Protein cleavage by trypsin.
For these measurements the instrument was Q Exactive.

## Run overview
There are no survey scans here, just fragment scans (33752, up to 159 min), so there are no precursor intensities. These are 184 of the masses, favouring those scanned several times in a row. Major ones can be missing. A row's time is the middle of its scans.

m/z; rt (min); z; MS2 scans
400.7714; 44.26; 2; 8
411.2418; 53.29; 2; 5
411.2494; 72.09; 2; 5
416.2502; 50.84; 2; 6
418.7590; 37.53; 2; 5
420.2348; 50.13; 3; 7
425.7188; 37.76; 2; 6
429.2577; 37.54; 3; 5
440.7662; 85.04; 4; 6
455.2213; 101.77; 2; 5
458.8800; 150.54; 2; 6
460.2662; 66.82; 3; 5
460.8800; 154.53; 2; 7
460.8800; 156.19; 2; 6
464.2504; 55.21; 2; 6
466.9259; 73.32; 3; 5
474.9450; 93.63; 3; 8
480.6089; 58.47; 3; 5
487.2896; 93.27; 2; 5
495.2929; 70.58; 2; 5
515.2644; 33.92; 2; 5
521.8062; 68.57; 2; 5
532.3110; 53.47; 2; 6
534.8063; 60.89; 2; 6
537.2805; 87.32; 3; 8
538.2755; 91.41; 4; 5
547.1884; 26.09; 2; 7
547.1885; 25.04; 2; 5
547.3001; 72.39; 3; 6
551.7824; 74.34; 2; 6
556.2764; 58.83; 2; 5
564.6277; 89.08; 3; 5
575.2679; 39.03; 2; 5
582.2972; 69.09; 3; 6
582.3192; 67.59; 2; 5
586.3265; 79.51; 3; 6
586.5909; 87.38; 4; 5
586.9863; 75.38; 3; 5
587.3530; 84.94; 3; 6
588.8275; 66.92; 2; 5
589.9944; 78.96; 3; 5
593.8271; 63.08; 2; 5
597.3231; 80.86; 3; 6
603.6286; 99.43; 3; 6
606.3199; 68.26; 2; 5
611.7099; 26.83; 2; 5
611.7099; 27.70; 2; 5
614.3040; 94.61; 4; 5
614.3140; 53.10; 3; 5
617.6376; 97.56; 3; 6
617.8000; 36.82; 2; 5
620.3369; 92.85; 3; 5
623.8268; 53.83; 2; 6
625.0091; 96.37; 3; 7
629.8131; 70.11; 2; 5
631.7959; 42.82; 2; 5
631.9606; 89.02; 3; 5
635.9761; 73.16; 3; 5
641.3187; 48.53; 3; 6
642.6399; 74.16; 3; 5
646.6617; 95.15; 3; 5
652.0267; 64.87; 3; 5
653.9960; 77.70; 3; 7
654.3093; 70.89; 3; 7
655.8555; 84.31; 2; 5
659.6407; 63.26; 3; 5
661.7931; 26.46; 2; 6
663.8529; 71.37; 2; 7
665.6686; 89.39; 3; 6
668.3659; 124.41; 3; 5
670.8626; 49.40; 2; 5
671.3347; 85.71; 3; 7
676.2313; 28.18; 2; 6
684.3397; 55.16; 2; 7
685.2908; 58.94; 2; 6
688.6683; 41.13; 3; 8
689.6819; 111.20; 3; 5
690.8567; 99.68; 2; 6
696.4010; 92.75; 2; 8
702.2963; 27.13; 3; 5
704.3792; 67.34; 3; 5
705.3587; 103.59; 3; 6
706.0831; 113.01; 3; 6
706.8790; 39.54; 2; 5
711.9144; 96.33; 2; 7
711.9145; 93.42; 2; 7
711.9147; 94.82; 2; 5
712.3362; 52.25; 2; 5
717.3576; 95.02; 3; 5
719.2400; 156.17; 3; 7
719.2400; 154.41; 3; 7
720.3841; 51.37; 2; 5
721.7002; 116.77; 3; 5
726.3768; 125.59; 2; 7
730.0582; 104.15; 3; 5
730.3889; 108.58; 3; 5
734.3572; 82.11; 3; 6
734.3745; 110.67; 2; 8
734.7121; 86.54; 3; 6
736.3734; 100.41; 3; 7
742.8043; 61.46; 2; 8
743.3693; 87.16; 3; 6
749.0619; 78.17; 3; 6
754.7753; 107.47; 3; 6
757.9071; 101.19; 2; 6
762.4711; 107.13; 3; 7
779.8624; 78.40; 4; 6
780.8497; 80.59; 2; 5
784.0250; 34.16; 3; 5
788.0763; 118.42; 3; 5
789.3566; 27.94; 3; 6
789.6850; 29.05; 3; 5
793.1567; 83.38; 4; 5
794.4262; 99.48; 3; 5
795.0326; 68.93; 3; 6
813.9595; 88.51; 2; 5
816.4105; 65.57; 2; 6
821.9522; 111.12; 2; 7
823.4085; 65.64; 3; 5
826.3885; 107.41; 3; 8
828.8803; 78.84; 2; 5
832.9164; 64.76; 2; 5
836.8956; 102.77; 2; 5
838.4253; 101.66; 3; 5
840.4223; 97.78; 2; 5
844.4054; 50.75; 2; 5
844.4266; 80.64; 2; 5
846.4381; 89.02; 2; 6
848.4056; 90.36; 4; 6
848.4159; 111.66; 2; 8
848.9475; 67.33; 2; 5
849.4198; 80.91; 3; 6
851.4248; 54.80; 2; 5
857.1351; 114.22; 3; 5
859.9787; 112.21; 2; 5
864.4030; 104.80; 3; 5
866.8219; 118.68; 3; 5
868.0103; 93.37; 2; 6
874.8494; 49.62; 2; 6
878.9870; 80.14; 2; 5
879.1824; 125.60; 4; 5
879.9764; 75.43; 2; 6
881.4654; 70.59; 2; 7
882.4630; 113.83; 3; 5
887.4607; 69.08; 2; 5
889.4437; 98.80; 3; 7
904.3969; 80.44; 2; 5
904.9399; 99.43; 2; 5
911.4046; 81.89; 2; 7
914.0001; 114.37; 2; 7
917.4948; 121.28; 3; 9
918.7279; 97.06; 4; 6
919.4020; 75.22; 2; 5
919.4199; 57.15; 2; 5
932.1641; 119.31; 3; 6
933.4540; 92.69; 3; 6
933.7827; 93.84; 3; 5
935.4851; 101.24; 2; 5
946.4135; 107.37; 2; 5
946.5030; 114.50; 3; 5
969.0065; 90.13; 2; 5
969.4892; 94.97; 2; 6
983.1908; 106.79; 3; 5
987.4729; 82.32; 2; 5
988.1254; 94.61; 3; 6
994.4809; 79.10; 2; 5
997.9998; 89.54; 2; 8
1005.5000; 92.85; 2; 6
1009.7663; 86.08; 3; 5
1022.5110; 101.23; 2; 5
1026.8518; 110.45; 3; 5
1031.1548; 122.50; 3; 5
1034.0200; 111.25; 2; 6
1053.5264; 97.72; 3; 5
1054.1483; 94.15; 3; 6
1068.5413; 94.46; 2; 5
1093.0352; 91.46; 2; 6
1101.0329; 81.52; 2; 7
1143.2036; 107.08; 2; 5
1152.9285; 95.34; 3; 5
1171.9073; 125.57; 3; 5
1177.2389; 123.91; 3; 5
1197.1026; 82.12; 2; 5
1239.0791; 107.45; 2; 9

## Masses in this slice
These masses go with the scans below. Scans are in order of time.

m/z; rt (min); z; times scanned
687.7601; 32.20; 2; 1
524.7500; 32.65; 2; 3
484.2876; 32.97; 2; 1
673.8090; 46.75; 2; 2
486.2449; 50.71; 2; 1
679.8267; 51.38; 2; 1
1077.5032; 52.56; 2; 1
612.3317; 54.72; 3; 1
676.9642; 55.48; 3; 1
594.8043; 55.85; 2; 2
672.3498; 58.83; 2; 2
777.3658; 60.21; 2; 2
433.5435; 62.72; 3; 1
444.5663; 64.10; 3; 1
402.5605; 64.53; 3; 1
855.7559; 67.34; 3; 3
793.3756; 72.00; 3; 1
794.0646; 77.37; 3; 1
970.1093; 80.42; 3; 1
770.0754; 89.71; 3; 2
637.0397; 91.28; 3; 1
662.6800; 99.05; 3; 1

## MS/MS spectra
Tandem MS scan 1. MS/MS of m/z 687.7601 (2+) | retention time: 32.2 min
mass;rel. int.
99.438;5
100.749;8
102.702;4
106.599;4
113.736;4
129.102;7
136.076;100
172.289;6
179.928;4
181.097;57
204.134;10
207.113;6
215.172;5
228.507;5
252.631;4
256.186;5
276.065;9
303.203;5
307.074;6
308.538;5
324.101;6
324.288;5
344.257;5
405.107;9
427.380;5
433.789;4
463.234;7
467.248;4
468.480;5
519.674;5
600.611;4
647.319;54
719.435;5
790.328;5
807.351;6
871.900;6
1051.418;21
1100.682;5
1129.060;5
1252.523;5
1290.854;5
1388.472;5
Plausible peptides: {"YC[+57.0215]DEC[+57.0215]PSC[+57.0215]VGK": "near certain, 99%"}
Assignments:
204.134	y2 +GK
303.203	y3 +V
463.234	y4 +C[+57.0215]
647.319	y6 +PS
807.351	y7 +C[+57.0215]
1051.418	y9 +DE
324.101	b2 +YC[+57.0215]
129.102	y1-H2O
790.328	y7-NH3
276.065	internal-C[+57.0215]D
405.107	internal-C[+57.0215]DE
136.076	imm(Y)

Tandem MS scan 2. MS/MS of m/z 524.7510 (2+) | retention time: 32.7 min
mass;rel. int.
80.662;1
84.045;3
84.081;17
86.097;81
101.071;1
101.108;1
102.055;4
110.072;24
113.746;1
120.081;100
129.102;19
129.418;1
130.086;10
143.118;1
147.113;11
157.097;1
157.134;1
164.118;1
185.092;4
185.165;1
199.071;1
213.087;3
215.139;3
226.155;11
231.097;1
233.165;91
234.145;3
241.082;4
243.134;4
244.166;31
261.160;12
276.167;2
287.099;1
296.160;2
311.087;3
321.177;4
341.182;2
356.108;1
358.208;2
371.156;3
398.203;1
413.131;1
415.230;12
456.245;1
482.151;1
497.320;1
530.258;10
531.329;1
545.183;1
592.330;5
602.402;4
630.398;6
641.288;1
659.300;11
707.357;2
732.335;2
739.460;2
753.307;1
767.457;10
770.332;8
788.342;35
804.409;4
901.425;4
Plausible peptides: {"FIEEDGNPK": "near certain, 99%"}
Assignments:
147.113	y1 +K
244.166	y2 +P
358.208	y3 +N
415.230	y4 +G
530.258	y5 +D
659.300	y6 +E
788.342	y7 +E
901.425	y8 +I
261.160	b2 +FI
129.102	y1-H2O
130.086	y1-NH3
226.155	y2-H2O
341.182	y3-NH3
398.203	y4-NH3
641.288	y6-H2O
770.332	y7-H2O
233.165	a2
215.139	internal-IE-CO
243.134	internal-IE
287.099	internal-DGN
84.045	imm(E-H2O)
84.081	imm(K-NH3)
86.097	imm(L/I)
101.108	imm(K)
102.055	imm(E)
120.081	imm(F)

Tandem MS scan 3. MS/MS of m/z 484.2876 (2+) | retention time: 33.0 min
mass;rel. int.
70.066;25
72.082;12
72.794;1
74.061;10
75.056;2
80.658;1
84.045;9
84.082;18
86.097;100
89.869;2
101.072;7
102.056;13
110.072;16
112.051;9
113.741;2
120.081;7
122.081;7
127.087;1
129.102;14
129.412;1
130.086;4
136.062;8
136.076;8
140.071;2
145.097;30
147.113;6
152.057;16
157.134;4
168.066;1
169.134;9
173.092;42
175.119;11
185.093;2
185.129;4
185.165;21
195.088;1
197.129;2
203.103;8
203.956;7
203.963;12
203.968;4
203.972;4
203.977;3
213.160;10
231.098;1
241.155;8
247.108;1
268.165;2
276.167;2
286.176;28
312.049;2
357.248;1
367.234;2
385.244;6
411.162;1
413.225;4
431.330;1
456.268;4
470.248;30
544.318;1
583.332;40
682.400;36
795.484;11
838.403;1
Plausible peptides: {"TALVLASHR": "near certain, 99%"}
Assignments:
175.119	y1 +R
470.248	y4 +ASH
583.332	y5 +L
682.400	y6 +V
795.484	y7 +L
173.092	b2 +TA
286.176	b3 +L
385.244	b4 +V
268.165	b3-H2O
367.234	b4-H2O
74.061	a1
145.097	a2
357.248	a4
157.134	internal-AL-CO
185.129	internal-AL
185.165	internal-LV-CO
213.160	internal-LV
72.082	imm(V)
86.097	imm(L/I)
110.072	imm(H)

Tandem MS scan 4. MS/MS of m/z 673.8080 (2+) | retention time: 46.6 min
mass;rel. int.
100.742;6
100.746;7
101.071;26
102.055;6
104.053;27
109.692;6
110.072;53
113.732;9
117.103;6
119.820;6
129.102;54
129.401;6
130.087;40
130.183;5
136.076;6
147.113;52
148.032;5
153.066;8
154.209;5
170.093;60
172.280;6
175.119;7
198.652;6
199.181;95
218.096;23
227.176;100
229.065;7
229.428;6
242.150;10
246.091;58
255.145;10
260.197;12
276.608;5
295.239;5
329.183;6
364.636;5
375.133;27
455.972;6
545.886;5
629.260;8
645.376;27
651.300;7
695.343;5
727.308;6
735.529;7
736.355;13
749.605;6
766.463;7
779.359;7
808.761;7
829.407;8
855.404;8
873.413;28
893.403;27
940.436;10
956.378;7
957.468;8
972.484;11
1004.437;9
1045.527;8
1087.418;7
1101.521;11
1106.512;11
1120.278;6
Plausible peptides: {"NMEVHTDEMLK": "near certain, 99%"}
Assignments:
147.113	y1 +K
260.197	y2 +L
736.355	y6
873.413	y7 +H
972.484	y8 +V
1101.521	y9 +E
246.091	b2 +NM
375.133	b3 +E
956.378	b8
1087.418	b9 +M
129.102	y1-H2O
130.087	y1-NH3
855.404	y7-H2O
229.065	b2-NH3
218.096	a2
102.055	imm(E)
104.053	imm(M)
110.072	imm(H)

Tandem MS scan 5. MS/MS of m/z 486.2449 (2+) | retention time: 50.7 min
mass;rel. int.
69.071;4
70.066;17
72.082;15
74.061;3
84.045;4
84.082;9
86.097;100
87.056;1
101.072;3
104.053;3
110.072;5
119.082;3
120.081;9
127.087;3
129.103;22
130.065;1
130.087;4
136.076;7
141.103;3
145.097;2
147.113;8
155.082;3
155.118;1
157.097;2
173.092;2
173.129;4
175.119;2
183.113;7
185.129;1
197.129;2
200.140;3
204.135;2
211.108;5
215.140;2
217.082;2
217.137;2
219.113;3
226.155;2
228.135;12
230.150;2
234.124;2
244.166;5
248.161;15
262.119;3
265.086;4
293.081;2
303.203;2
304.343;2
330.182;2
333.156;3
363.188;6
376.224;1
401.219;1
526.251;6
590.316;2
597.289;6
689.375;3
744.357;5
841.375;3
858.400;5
Plausible peptides: {"INFAYDTK": "near certain, 99%"}
Assignments:
147.113	y1 +K
248.161	y2 +T
363.188	y3 +D
526.251	y4 +Y
597.289	y5 +A
744.357	y6 +F
858.400	y7 +N
228.135	b2 +IN
129.103	y1-H2O
130.087	y1-NH3
230.150	y2-H2O
841.375	y7-NH3
211.108	b2-NH3
200.140	a2
217.082	internal-DT
219.113	internal-FA
234.124	internal-NF-CO
262.119	internal-NF
333.156	internal-NFA
74.061	imm(T)
84.082	imm(K-NH3)
86.097	imm(L/I)
87.056	imm(N)
120.081	imm(F)
136.076	imm(Y)

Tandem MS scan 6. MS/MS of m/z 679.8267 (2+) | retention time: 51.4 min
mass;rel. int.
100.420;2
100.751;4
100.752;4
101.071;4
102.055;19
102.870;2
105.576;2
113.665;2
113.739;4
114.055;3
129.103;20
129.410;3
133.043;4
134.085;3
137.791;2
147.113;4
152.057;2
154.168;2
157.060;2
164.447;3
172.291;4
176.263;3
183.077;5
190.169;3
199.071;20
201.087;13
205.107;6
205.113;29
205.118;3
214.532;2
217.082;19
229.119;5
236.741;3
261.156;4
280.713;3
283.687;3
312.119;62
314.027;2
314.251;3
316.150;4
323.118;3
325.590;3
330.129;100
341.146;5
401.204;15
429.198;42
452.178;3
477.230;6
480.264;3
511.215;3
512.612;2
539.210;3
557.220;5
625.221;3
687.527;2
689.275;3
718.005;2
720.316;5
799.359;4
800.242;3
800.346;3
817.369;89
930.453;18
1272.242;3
Plausible peptides: {"[+42.0106]-ASEVLPGGESENK": "near certain, 99%"}
Assignments:
147.113	y1 +K
261.156	y2 +N
477.230	y4 +SE
720.316	y7 +GGE
817.369	y8 +P
930.453	y9 +L
114.055	b1 +[+42.0106]-A
201.087	b2 +S
330.129	b3 +E
429.198	b4 +V
129.103	y1-H2O
799.359	y8-H2O
800.346	y8-NH3
183.077	b2-H2O
312.119	b3-H2O
401.204	a4
199.071	internal-SE-H2O
217.082	internal-SE
229.119	internal-EV
316.150	internal-SEV
341.146	internal-PGGE
557.220	internal-PGGESE
102.055	imm(E)

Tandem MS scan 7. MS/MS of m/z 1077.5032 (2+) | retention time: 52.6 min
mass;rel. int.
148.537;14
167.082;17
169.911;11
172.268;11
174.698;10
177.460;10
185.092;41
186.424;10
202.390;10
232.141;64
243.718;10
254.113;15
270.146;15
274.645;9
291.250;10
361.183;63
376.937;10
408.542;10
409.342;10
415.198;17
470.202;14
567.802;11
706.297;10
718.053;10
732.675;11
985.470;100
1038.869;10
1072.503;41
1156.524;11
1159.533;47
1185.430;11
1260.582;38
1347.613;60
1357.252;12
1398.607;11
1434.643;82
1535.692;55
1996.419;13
Plausible peptides: {"LSSPSFTSSTSSPNENAVEGR": "very likely, 90%"}
Assignments:
232.141	y2 +GR
361.183	y3 +E
985.470	y9
1072.503	y10 +S
1159.533	y11 +S
1260.582	y12 +T
1347.613	y13 +S
1434.643	y14 +S
1535.692	y15 +T
270.146	b3-H2O
167.082	internal-SP-H2O
185.092	internal-SP

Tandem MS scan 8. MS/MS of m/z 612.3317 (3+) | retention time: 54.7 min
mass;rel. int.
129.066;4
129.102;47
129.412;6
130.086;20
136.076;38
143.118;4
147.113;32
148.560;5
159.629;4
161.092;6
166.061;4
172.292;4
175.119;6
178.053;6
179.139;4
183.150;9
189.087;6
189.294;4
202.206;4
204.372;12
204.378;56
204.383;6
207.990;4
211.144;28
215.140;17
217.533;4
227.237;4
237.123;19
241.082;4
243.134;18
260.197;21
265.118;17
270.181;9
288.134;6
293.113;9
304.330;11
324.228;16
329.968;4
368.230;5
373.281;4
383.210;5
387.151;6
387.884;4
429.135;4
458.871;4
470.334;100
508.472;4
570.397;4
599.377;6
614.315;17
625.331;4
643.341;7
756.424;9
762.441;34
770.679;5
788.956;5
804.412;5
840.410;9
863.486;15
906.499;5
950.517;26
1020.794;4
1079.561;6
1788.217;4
Plausible peptides: {"KKQEELESTYEPLLK": "near certain, 99%"}
Assignments:
147.113	y1 +K
260.197	y2 +L
373.281	y3 +L
470.334	y4 +P
599.377	y5 +E
762.441	y6 +Y
863.486	y7 +T
950.517	y8 +S
1079.561	y9 +E
129.102	b2++ +KK
643.341	b5 +QEE
756.424	b6 +L
130.086	y1-NH3
368.230	b3-NH3
625.331	b5-H2O
161.092	internal-ST-CO
183.150	internal-PL-CO
189.087	internal-ST
211.144	internal-PL
215.140	internal-EL-CO
237.123	internal-TY-CO
243.134	internal-EL
265.118	internal-TY
293.113	internal-YE
324.228	internal-PLL
387.151	internal-QEE
136.076	imm(Y)

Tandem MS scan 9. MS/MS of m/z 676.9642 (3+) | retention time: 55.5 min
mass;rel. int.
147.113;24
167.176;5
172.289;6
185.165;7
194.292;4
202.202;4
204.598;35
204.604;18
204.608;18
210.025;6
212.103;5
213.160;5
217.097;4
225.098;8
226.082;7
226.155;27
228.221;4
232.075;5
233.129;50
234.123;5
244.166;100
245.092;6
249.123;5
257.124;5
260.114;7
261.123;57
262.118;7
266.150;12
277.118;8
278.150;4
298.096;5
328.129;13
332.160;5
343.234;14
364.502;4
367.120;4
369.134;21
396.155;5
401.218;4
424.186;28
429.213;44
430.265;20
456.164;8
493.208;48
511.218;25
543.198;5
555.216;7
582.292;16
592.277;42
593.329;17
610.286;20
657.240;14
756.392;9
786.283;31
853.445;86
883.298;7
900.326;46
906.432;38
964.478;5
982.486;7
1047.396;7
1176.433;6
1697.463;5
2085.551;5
Plausible peptides: {"AC[+57.0215]HSSNENFEPYYSVPK": "near certain, 99%"}
Assignments:
147.113	y1 +K
244.166	y2 +P
343.234	y3 +V
430.265	y4 +S
593.329	y5 +Y
756.392	y6 +Y
853.445	y7 +P
982.486	y8 +E
232.075	b2 +AC[+57.0215]
369.134	b3 +H
456.164	b4 +S
543.198	b5 +S
657.240	b6 +N
786.283	b7 +E
900.326	b8 +N
1047.396	b9 +F
1176.433	b10 +E
226.155	y2-H2O
964.478	y8-H2O
883.298	b8-NH3
424.186	internal-PYY
511.218	internal-PYYS
610.286	internal-PYYSV

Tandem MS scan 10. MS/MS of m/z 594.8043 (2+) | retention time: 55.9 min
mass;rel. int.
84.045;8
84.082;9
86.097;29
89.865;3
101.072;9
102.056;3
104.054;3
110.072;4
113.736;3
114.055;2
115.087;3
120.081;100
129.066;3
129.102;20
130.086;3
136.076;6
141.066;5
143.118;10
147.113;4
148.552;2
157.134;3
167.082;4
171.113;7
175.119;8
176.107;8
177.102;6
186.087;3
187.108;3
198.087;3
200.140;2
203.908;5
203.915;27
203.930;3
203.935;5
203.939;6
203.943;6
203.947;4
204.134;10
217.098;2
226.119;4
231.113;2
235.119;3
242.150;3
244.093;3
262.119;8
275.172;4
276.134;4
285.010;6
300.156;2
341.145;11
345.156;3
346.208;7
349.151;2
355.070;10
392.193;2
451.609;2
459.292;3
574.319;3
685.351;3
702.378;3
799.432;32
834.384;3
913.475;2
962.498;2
Plausible peptides: {"AGFNPQDIAAGK": "near certain, 99%"}
Assignments:
147.113	y1 +K
204.134	y2 +G
275.172	y3 +A
346.208	y4 +A
459.292	y5 +I
574.319	y6 +D
702.378	y7 +Q
799.432	y8 +P
913.475	y9 +N
129.066	b2 +AG
276.134	b3 +F
129.102	y1-H2O
130.086	y1-NH3
187.108	y2-NH3
685.351	y7-NH3
101.072	a2
226.119	internal-PQ
244.093	internal-QD
262.119	internal-FN
300.156	internal-DIA
341.145	internal-PQD
84.045	imm(Q-NH3)
84.082	imm(K-NH3)
86.097	imm(L/I)
120.081	imm(F)

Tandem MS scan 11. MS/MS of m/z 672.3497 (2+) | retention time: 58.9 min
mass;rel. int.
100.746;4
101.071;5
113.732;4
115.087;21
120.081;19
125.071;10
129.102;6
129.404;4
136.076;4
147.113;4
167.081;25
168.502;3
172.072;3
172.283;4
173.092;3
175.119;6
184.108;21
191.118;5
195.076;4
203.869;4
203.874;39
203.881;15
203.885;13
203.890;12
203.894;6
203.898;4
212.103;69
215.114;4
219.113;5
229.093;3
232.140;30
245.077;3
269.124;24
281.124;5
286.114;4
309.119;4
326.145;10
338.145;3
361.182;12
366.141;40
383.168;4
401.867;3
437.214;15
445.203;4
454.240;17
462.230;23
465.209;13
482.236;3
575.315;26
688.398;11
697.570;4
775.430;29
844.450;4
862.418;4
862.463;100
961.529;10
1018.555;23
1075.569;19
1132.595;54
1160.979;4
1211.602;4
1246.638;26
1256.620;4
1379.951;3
Plausible peptides: {"PNGGGVSSILTEGR": "near certain, 99%"}
Assignments:
175.119	y1 +R
232.140	y2 +G
361.182	y3 +E
462.230	y4 +T
575.315	y5 +L
688.398	y6 +I
775.430	y7 +S
862.463	y8 +S
961.529	y9 +V
1018.555	y10 +G
1075.569	y11 +G
1132.595	y12 +G
1246.638	y13 +N
212.103	b2 +PN
269.124	b3 +G
326.145	b4 +G
383.168	b5 +G
482.236	b6 +V
215.114	y2-NH3
445.203	y4-NH3
844.450	y8-H2O
195.076	b2-NH3
309.119	b4-NH3
366.141	b5-NH3
465.209	b6-NH3
184.108	a2
454.240	a6
172.072	internal-NG
229.093	internal-NGG
286.114	internal-NGGG

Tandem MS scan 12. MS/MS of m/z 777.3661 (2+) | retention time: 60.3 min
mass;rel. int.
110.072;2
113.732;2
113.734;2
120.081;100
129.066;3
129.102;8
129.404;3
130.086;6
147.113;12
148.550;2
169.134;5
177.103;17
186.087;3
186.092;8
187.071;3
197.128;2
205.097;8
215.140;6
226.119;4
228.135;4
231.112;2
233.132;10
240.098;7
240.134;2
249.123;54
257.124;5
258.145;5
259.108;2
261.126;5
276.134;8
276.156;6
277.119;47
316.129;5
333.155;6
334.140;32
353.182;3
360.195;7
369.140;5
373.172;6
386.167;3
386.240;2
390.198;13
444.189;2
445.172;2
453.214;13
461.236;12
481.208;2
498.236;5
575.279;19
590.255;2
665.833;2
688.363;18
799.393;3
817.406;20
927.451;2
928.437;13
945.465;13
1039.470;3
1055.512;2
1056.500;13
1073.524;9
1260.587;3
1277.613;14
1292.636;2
Plausible peptides: no reliable match

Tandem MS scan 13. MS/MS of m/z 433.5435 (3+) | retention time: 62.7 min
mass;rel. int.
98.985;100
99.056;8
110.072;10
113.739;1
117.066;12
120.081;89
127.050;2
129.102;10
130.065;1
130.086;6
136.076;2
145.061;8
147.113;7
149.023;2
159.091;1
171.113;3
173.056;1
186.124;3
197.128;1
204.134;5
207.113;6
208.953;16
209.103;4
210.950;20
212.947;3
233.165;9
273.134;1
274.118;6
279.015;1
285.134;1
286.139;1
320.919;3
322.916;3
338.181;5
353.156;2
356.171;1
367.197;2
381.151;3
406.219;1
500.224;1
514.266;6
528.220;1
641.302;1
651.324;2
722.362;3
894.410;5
Plausible peptides: {"GSFLGDAHFYGK": "near certain, 99%"}
Assignments:
147.113	y1 +K
204.134	y2 +G
367.197	y3 +Y
514.266	y4 +F
651.324	y5 +H
722.362	y6 +A
894.410	y8 +GD
145.061	b2 +GS
129.102	y1-H2O
130.086	y1-NH3
186.124	y2-H2O
127.050	b2-H2O
274.118	b3-H2O
117.066	a2
171.113	internal-LG
173.056	internal-GD
209.103	internal-AH
285.134	internal-HF
286.139	internal-LGD
356.171	internal-AHF
381.151	internal-GDAH
110.072	imm(H)
120.081	imm(F)
136.076	imm(Y)

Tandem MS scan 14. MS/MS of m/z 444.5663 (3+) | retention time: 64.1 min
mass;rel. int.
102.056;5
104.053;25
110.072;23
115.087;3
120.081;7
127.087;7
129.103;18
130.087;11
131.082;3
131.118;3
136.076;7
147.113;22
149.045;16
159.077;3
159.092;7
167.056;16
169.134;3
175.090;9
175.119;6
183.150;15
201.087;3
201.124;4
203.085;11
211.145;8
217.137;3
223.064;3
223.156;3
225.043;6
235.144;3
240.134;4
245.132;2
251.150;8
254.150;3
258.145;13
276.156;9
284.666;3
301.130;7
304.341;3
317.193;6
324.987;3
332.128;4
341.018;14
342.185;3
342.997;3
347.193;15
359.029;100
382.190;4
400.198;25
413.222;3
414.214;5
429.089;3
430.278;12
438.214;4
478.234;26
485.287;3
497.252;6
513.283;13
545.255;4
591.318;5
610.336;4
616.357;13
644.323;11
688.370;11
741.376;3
Plausible peptides: {"VYHLMPIMAEK": "near certain, 99%"}
Assignments:
147.113	y1 +K
276.156	y2 +E
347.193	y3 +A
478.234	y4 +M
591.318	y5 +I
688.370	y6 +P
400.198	b3 +VYH
513.283	b4 +L
644.323	b5 +M
741.376	b6 +P
129.103	y1-H2O
130.087	y1-NH3
258.145	y2-H2O
245.132	b2-H2O
382.190	b3-H2O
235.144	a2
485.287	a4
332.128	internal-MAE
342.185	internal-LMP
413.222	internal-PIMA
414.214	internal-YHL
545.255	internal-YHLM
102.056	imm(E)
104.053	imm(M)
110.072	imm(H)
136.076	imm(Y)

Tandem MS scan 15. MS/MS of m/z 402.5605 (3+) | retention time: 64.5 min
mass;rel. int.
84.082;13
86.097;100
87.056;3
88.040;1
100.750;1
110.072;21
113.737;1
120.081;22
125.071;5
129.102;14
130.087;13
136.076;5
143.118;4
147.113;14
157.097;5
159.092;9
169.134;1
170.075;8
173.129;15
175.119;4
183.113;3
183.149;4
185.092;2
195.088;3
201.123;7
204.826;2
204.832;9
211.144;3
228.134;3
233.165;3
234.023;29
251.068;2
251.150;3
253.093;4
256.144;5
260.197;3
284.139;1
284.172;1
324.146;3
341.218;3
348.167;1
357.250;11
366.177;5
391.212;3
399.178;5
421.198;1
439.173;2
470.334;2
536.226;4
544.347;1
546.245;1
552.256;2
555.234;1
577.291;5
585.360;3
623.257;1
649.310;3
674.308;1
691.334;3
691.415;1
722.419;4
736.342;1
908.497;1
Plausible peptides: {"ISPWHDIPLK": "near certain, 99%"}
Assignments:
147.113	y1 +K
260.197	y2 +L
357.250	y3 +P
470.334	y4 +I
585.360	y5 +D
722.419	y6 +H
908.497	y7 +W
201.123	b2 +IS
736.342	b6
129.102	y1-H2O
130.087	y1-NH3
183.113	b2-H2O
173.129	a2
157.097	internal-SP-CO
183.149	internal-IP-CO
185.092	internal-SP
211.144	internal-IP
253.093	internal-HD
256.144	internal-PW-CO
284.139	internal-PW
324.146	internal-WH
366.177	internal-HDI
421.198	internal-PWH
439.173	internal-WHD
536.226	internal-PWHD
552.256	internal-WHDI
649.310	internal-PWHDI
84.082	imm(K-NH3)
86.097	imm(L/I)
88.040	imm(D)
110.072	imm(H)
159.092	imm(W)

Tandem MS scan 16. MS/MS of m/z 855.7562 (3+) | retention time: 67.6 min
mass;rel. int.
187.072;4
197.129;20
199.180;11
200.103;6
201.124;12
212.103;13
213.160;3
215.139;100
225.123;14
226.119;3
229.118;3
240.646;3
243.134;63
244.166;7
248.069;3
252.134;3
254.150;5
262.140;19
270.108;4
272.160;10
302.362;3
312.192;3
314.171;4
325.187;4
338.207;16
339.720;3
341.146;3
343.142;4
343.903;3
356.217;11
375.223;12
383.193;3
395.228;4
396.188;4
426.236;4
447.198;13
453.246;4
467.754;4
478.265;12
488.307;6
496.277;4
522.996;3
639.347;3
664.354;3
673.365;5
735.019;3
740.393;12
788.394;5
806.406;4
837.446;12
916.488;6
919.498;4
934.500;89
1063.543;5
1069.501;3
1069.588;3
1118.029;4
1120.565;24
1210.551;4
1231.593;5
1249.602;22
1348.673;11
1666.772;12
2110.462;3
Plausible peptides: {"EILGTAQSVGC[+57.0215]TVEGEPPHDIIDK": "near certain, 99%"}
Assignments:
262.140	y2 +DK
375.223	y3 +I
488.307	y4 +I
740.393	y6 +HD
837.446	y7 +P
934.500	y8 +P
467.754	y8++
1063.543	y9 +E
1120.565	y10 +G
1249.602	y11 +E
1348.673	y12 +V
1666.772	y15 +GC[+57.0215]T
243.134	b2 +EI
356.217	b3 +L
916.488	y8-H2O
1231.593	y11-H2O
225.123	b2-H2O
338.207	b3-H2O
395.228	b4-H2O
496.277	b5-H2O
215.139	a2
187.072	internal-EG
200.103	internal-AQ
201.124	internal-TV
229.118	internal-VE
254.150	internal-LGT-H2O
272.160	internal-LGT
447.198	internal-PPHD
673.365	internal-PPHDII

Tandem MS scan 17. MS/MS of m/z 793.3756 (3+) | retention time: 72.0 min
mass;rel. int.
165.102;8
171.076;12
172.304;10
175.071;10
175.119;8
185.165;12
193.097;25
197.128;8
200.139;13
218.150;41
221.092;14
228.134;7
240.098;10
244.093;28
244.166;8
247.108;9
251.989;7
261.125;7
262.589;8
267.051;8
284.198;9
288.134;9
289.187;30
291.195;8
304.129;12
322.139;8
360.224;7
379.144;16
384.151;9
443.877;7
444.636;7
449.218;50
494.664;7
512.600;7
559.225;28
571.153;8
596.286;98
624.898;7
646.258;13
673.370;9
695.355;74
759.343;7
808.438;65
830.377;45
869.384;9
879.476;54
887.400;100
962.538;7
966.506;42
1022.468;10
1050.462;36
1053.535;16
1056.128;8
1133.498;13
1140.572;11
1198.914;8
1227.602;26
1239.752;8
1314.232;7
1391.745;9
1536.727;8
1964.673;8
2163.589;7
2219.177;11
Plausible peptides: unknown

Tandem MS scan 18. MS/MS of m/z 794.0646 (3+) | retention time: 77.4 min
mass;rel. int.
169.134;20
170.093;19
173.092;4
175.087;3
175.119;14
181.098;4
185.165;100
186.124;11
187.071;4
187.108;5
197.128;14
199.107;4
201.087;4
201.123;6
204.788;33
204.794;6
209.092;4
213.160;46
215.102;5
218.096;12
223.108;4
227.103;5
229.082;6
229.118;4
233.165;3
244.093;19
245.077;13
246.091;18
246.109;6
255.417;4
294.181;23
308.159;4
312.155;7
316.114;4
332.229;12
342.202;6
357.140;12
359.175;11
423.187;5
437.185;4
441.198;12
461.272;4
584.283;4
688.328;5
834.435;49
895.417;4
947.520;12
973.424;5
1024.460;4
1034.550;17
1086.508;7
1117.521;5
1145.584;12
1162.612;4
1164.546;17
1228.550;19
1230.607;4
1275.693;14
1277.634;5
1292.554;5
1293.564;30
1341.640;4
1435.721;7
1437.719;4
Plausible peptides: {"LVEPVDEYC[+57.0215]IQSLPEFEGKK": "near certain, 99%"}
Assignments:
332.229	y3 +GKK
461.272	y4 +E
834.435	y7 +PEF
947.520	y8 +L
1034.550	y9 +S
1162.612	y10 +Q
1275.693	y11 +I
1435.721	y12 +C[+57.0215]
213.160	b2 +LV
342.202	b3 +E
1145.584	y10-NH3
185.165	a2
312.155	internal-PVD
437.185	internal-YC[+57.0215]I
441.198	internal-EPVD
688.328	internal-PEFEGK

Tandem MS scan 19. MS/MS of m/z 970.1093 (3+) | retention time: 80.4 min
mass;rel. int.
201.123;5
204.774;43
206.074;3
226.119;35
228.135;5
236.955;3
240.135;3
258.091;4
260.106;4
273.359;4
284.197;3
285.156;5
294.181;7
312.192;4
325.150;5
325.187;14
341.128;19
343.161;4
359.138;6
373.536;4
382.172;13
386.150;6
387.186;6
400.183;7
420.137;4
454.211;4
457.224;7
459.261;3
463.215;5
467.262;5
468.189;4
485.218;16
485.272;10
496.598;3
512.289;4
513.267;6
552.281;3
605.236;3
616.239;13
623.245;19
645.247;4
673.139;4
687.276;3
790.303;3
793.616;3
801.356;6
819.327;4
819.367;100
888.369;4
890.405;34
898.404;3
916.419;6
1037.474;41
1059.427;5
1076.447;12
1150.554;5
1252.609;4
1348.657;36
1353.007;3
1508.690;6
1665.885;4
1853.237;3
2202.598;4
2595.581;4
Plausible peptides: {"EVNGIGSC[+57.0215]VC[+57.0215]PQVC[+57.0215]PTIFAPVC[+57.0215]GSDGK": "near certain, 99%"}
Assignments:
463.215	y5
623.245	y6 +C[+57.0215]
819.367	y8 +PV
890.405	y9 +A
1037.474	y10 +F
1150.554	y11 +I
1348.657	y13 +PT
1508.690	y14 +C[+57.0215]
343.161	b3 +EVN
400.183	b4 +G
513.267	b5 +I
916.419	b9
1076.447	b10 +C[+57.0215]
605.236	y6-H2O
801.356	y8-H2O
325.150	b3-H2O
382.172	b4-H2O
552.281	b6-H2O
898.404	b9-H2O
1059.427	b10-NH3
201.123	a2
485.272	a5
226.119	internal-PQ
228.135	internal-QV
258.091	internal-C[+57.0215]P
260.106	internal-C[+57.0215]V
285.156	internal-NGI
294.181	internal-PTI-H2O
312.192	internal-PTI
325.187	internal-PQV
341.128	internal-C[+57.0215]PT-H2O
359.138	internal-C[+57.0215]PT
386.150	internal-C[+57.0215]PQ
420.137	internal-C[+57.0215]VC[+57.0215]
459.261	internal-PTIF
485.218	internal-VC[+57.0215]PQ
616.239	internal-PVC[+57.0215]GSD

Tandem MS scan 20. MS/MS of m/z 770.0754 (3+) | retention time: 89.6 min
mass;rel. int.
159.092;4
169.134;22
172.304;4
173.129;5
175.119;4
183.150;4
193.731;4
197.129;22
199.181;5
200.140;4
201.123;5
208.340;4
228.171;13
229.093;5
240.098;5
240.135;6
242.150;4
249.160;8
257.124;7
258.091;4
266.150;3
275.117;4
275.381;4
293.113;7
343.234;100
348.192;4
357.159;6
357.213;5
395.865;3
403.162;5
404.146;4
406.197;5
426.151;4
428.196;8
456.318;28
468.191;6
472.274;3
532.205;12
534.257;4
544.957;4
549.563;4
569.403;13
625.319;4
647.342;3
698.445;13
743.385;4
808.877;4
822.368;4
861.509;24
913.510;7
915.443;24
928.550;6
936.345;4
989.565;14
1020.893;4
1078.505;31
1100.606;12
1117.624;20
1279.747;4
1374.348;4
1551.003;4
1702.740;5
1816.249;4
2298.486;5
Plausible peptides: {"VKEPC[+57.0215]VAMYIQQYELLPVK": "near certain, 99%"}
Assignments:
343.234	y3 +PVK
456.318	y4 +L
569.403	y5 +L
698.445	y6 +E
861.509	y7 +Y
989.565	y8 +Q
1117.624	y9 +Q
228.171	b2 +VK
357.213	b3 +E
915.443	b8
1078.505	b9 +Y
1100.606	y9-NH3
169.134	internal-PV-CO
197.129	internal-PV
242.150	internal-IQ
257.124	internal-QQ
258.091	internal-PC[+57.0215]
293.113	internal-YE
357.159	internal-PC[+57.0215]V
406.197	internal-YEL
428.196	internal-PC[+57.0215]VA
534.257	internal-QYEL

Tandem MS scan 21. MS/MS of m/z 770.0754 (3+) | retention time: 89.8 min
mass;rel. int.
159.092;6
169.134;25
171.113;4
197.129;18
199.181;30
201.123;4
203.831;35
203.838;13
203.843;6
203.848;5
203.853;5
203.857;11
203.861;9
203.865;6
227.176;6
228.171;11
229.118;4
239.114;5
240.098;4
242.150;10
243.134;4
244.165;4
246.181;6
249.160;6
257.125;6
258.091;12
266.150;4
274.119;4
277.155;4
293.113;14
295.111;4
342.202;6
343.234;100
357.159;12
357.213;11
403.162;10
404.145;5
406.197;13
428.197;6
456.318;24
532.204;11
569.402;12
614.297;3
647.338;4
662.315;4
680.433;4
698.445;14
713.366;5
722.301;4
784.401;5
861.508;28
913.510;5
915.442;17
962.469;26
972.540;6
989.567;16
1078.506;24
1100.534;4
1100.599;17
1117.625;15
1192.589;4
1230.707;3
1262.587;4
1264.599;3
Same precursor as scan 20 and at about the same time. Shared peaks include scan 20's b9, y3, y4, y5, y6, y7, y8 and y9.
Plausible peptides: {"VKEPC[+57.0215]VAMYIQQYELLPVK": "near certain, 99%"}
Assignments:
246.181	y2 +VK
343.234	y3 +P
456.318	y4 +L
569.402	y5 +L
698.445	y6 +E
861.508	y7 +Y
989.567	y8 +Q
1117.625	y9 +Q
1230.707	y10 +I
228.171	b2 +VK
357.213	b3 +E
614.297	b5 +PC[+57.0215]
713.366	b6 +V
784.401	b7 +A
915.442	b8 +M
1078.506	b9 +Y
680.433	y6-H2O
972.540	y8-NH3
1100.599	y9-NH3
169.134	internal-PV-CO
171.113	internal-VA
197.129	internal-PV
199.181	internal-LL-CO
227.176	internal-LL
242.150	internal-IQ
243.134	internal-EL
249.160	internal-YI-CO
257.125	internal-QQ
258.091	internal-PC[+57.0215]
277.155	internal-YI
293.113	internal-YE
295.111	internal-MY
357.159	internal-PC[+57.0215]V
406.197	internal-YEL
428.197	internal-PC[+57.0215]VA
722.301	internal-PC[+57.0215]VAMY

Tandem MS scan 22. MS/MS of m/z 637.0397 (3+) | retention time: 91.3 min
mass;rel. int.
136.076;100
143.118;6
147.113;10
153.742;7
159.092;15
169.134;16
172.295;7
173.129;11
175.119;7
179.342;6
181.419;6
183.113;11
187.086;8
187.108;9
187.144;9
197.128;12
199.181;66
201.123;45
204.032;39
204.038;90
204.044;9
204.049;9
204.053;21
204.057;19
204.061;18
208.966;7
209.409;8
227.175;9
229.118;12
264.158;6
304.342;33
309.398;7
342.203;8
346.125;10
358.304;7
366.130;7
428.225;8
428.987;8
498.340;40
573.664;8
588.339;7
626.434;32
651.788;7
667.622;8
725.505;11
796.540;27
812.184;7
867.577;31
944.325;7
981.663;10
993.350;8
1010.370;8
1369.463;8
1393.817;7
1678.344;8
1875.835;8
Plausible peptides: {"ILDLTEDELAAVKPLLR": "near certain, 99%"}
Assignments:
175.119	y1 +R
498.340	y4 +PLL
626.434	y5 +K
725.505	y6 +V
796.540	y7 +A
867.577	y8 +A
227.175	b2 +IL
342.203	b3 +D
199.181	a2
346.125	internal-TED

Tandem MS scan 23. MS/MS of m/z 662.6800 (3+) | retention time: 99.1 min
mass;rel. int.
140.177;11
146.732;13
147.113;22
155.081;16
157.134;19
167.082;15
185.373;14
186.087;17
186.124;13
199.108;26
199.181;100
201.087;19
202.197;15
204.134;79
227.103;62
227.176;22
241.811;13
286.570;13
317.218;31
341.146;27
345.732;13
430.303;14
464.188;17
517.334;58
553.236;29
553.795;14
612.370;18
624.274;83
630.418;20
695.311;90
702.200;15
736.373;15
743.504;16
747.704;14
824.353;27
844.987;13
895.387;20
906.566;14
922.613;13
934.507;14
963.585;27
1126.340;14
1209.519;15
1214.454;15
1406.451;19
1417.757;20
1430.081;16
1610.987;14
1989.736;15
Plausible peptides: {"DHGATAAAEAQGYLLSILGK": "likely, 75%"}
Assignments:
147.113	y1 +K
204.134	y2 +G
317.218	y3 +L
430.303	y4 +I
517.334	y5 +S
630.418	y6 +L
743.504	y7 +L
906.566	y8 +Y
963.585	y9 +G
553.236	b6
624.274	b7 +A
695.311	b8 +A
824.353	b9 +E
895.387	b10 +A
186.124	y2-H2O
464.188	b5-H2O
186.087	internal-QG
199.181	internal-LL-CO
201.087	internal-AE
227.176	internal-LL

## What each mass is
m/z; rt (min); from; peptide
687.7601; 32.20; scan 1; YC[+57.0215]DEC[+57.0215]PSC[+57.0215]VGK
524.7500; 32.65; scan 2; FIEEDGNPK
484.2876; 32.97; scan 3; TALVLASHR
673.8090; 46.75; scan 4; NMEVHTDEMLK
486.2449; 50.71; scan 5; INFAYDTK
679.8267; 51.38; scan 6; [+42.0106]-ASEVLPGGESENK
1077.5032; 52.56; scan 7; LSSPSFTSSTSSPNENAVEGR
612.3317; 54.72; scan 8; KKQEELESTYEPLLK
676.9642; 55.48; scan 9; AC[+57.0215]HSSNENFEPYYSVPK
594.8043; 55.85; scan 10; AGFNPQDIAAGK
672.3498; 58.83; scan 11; PNGGGVSSILTEGR
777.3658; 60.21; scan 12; unknown
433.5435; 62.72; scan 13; GSFLGDAHFYGK
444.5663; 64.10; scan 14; VYHLMPIMAEK
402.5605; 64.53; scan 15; ISPWHDIPLK
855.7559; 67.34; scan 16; EILGTAQSVGC[+57.0215]TVEGEPPHDIIDK
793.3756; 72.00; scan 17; unknown
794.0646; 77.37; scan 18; LVEPVDEYC[+57.0215]IQSLPEFEGKK
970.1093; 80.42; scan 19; EVNGIGSC[+57.0215]VC[+57.0215]PQVC[+57.0215]PTIFAPVC[+57.0215]GSDGK
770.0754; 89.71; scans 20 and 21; VKEPC[+57.0215]VAMYIQQYELLPVK
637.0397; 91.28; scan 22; ILDLTEDELAAVKPLLR
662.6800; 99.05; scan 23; DHGATAAAEAQGYLLSILGK (uncertain)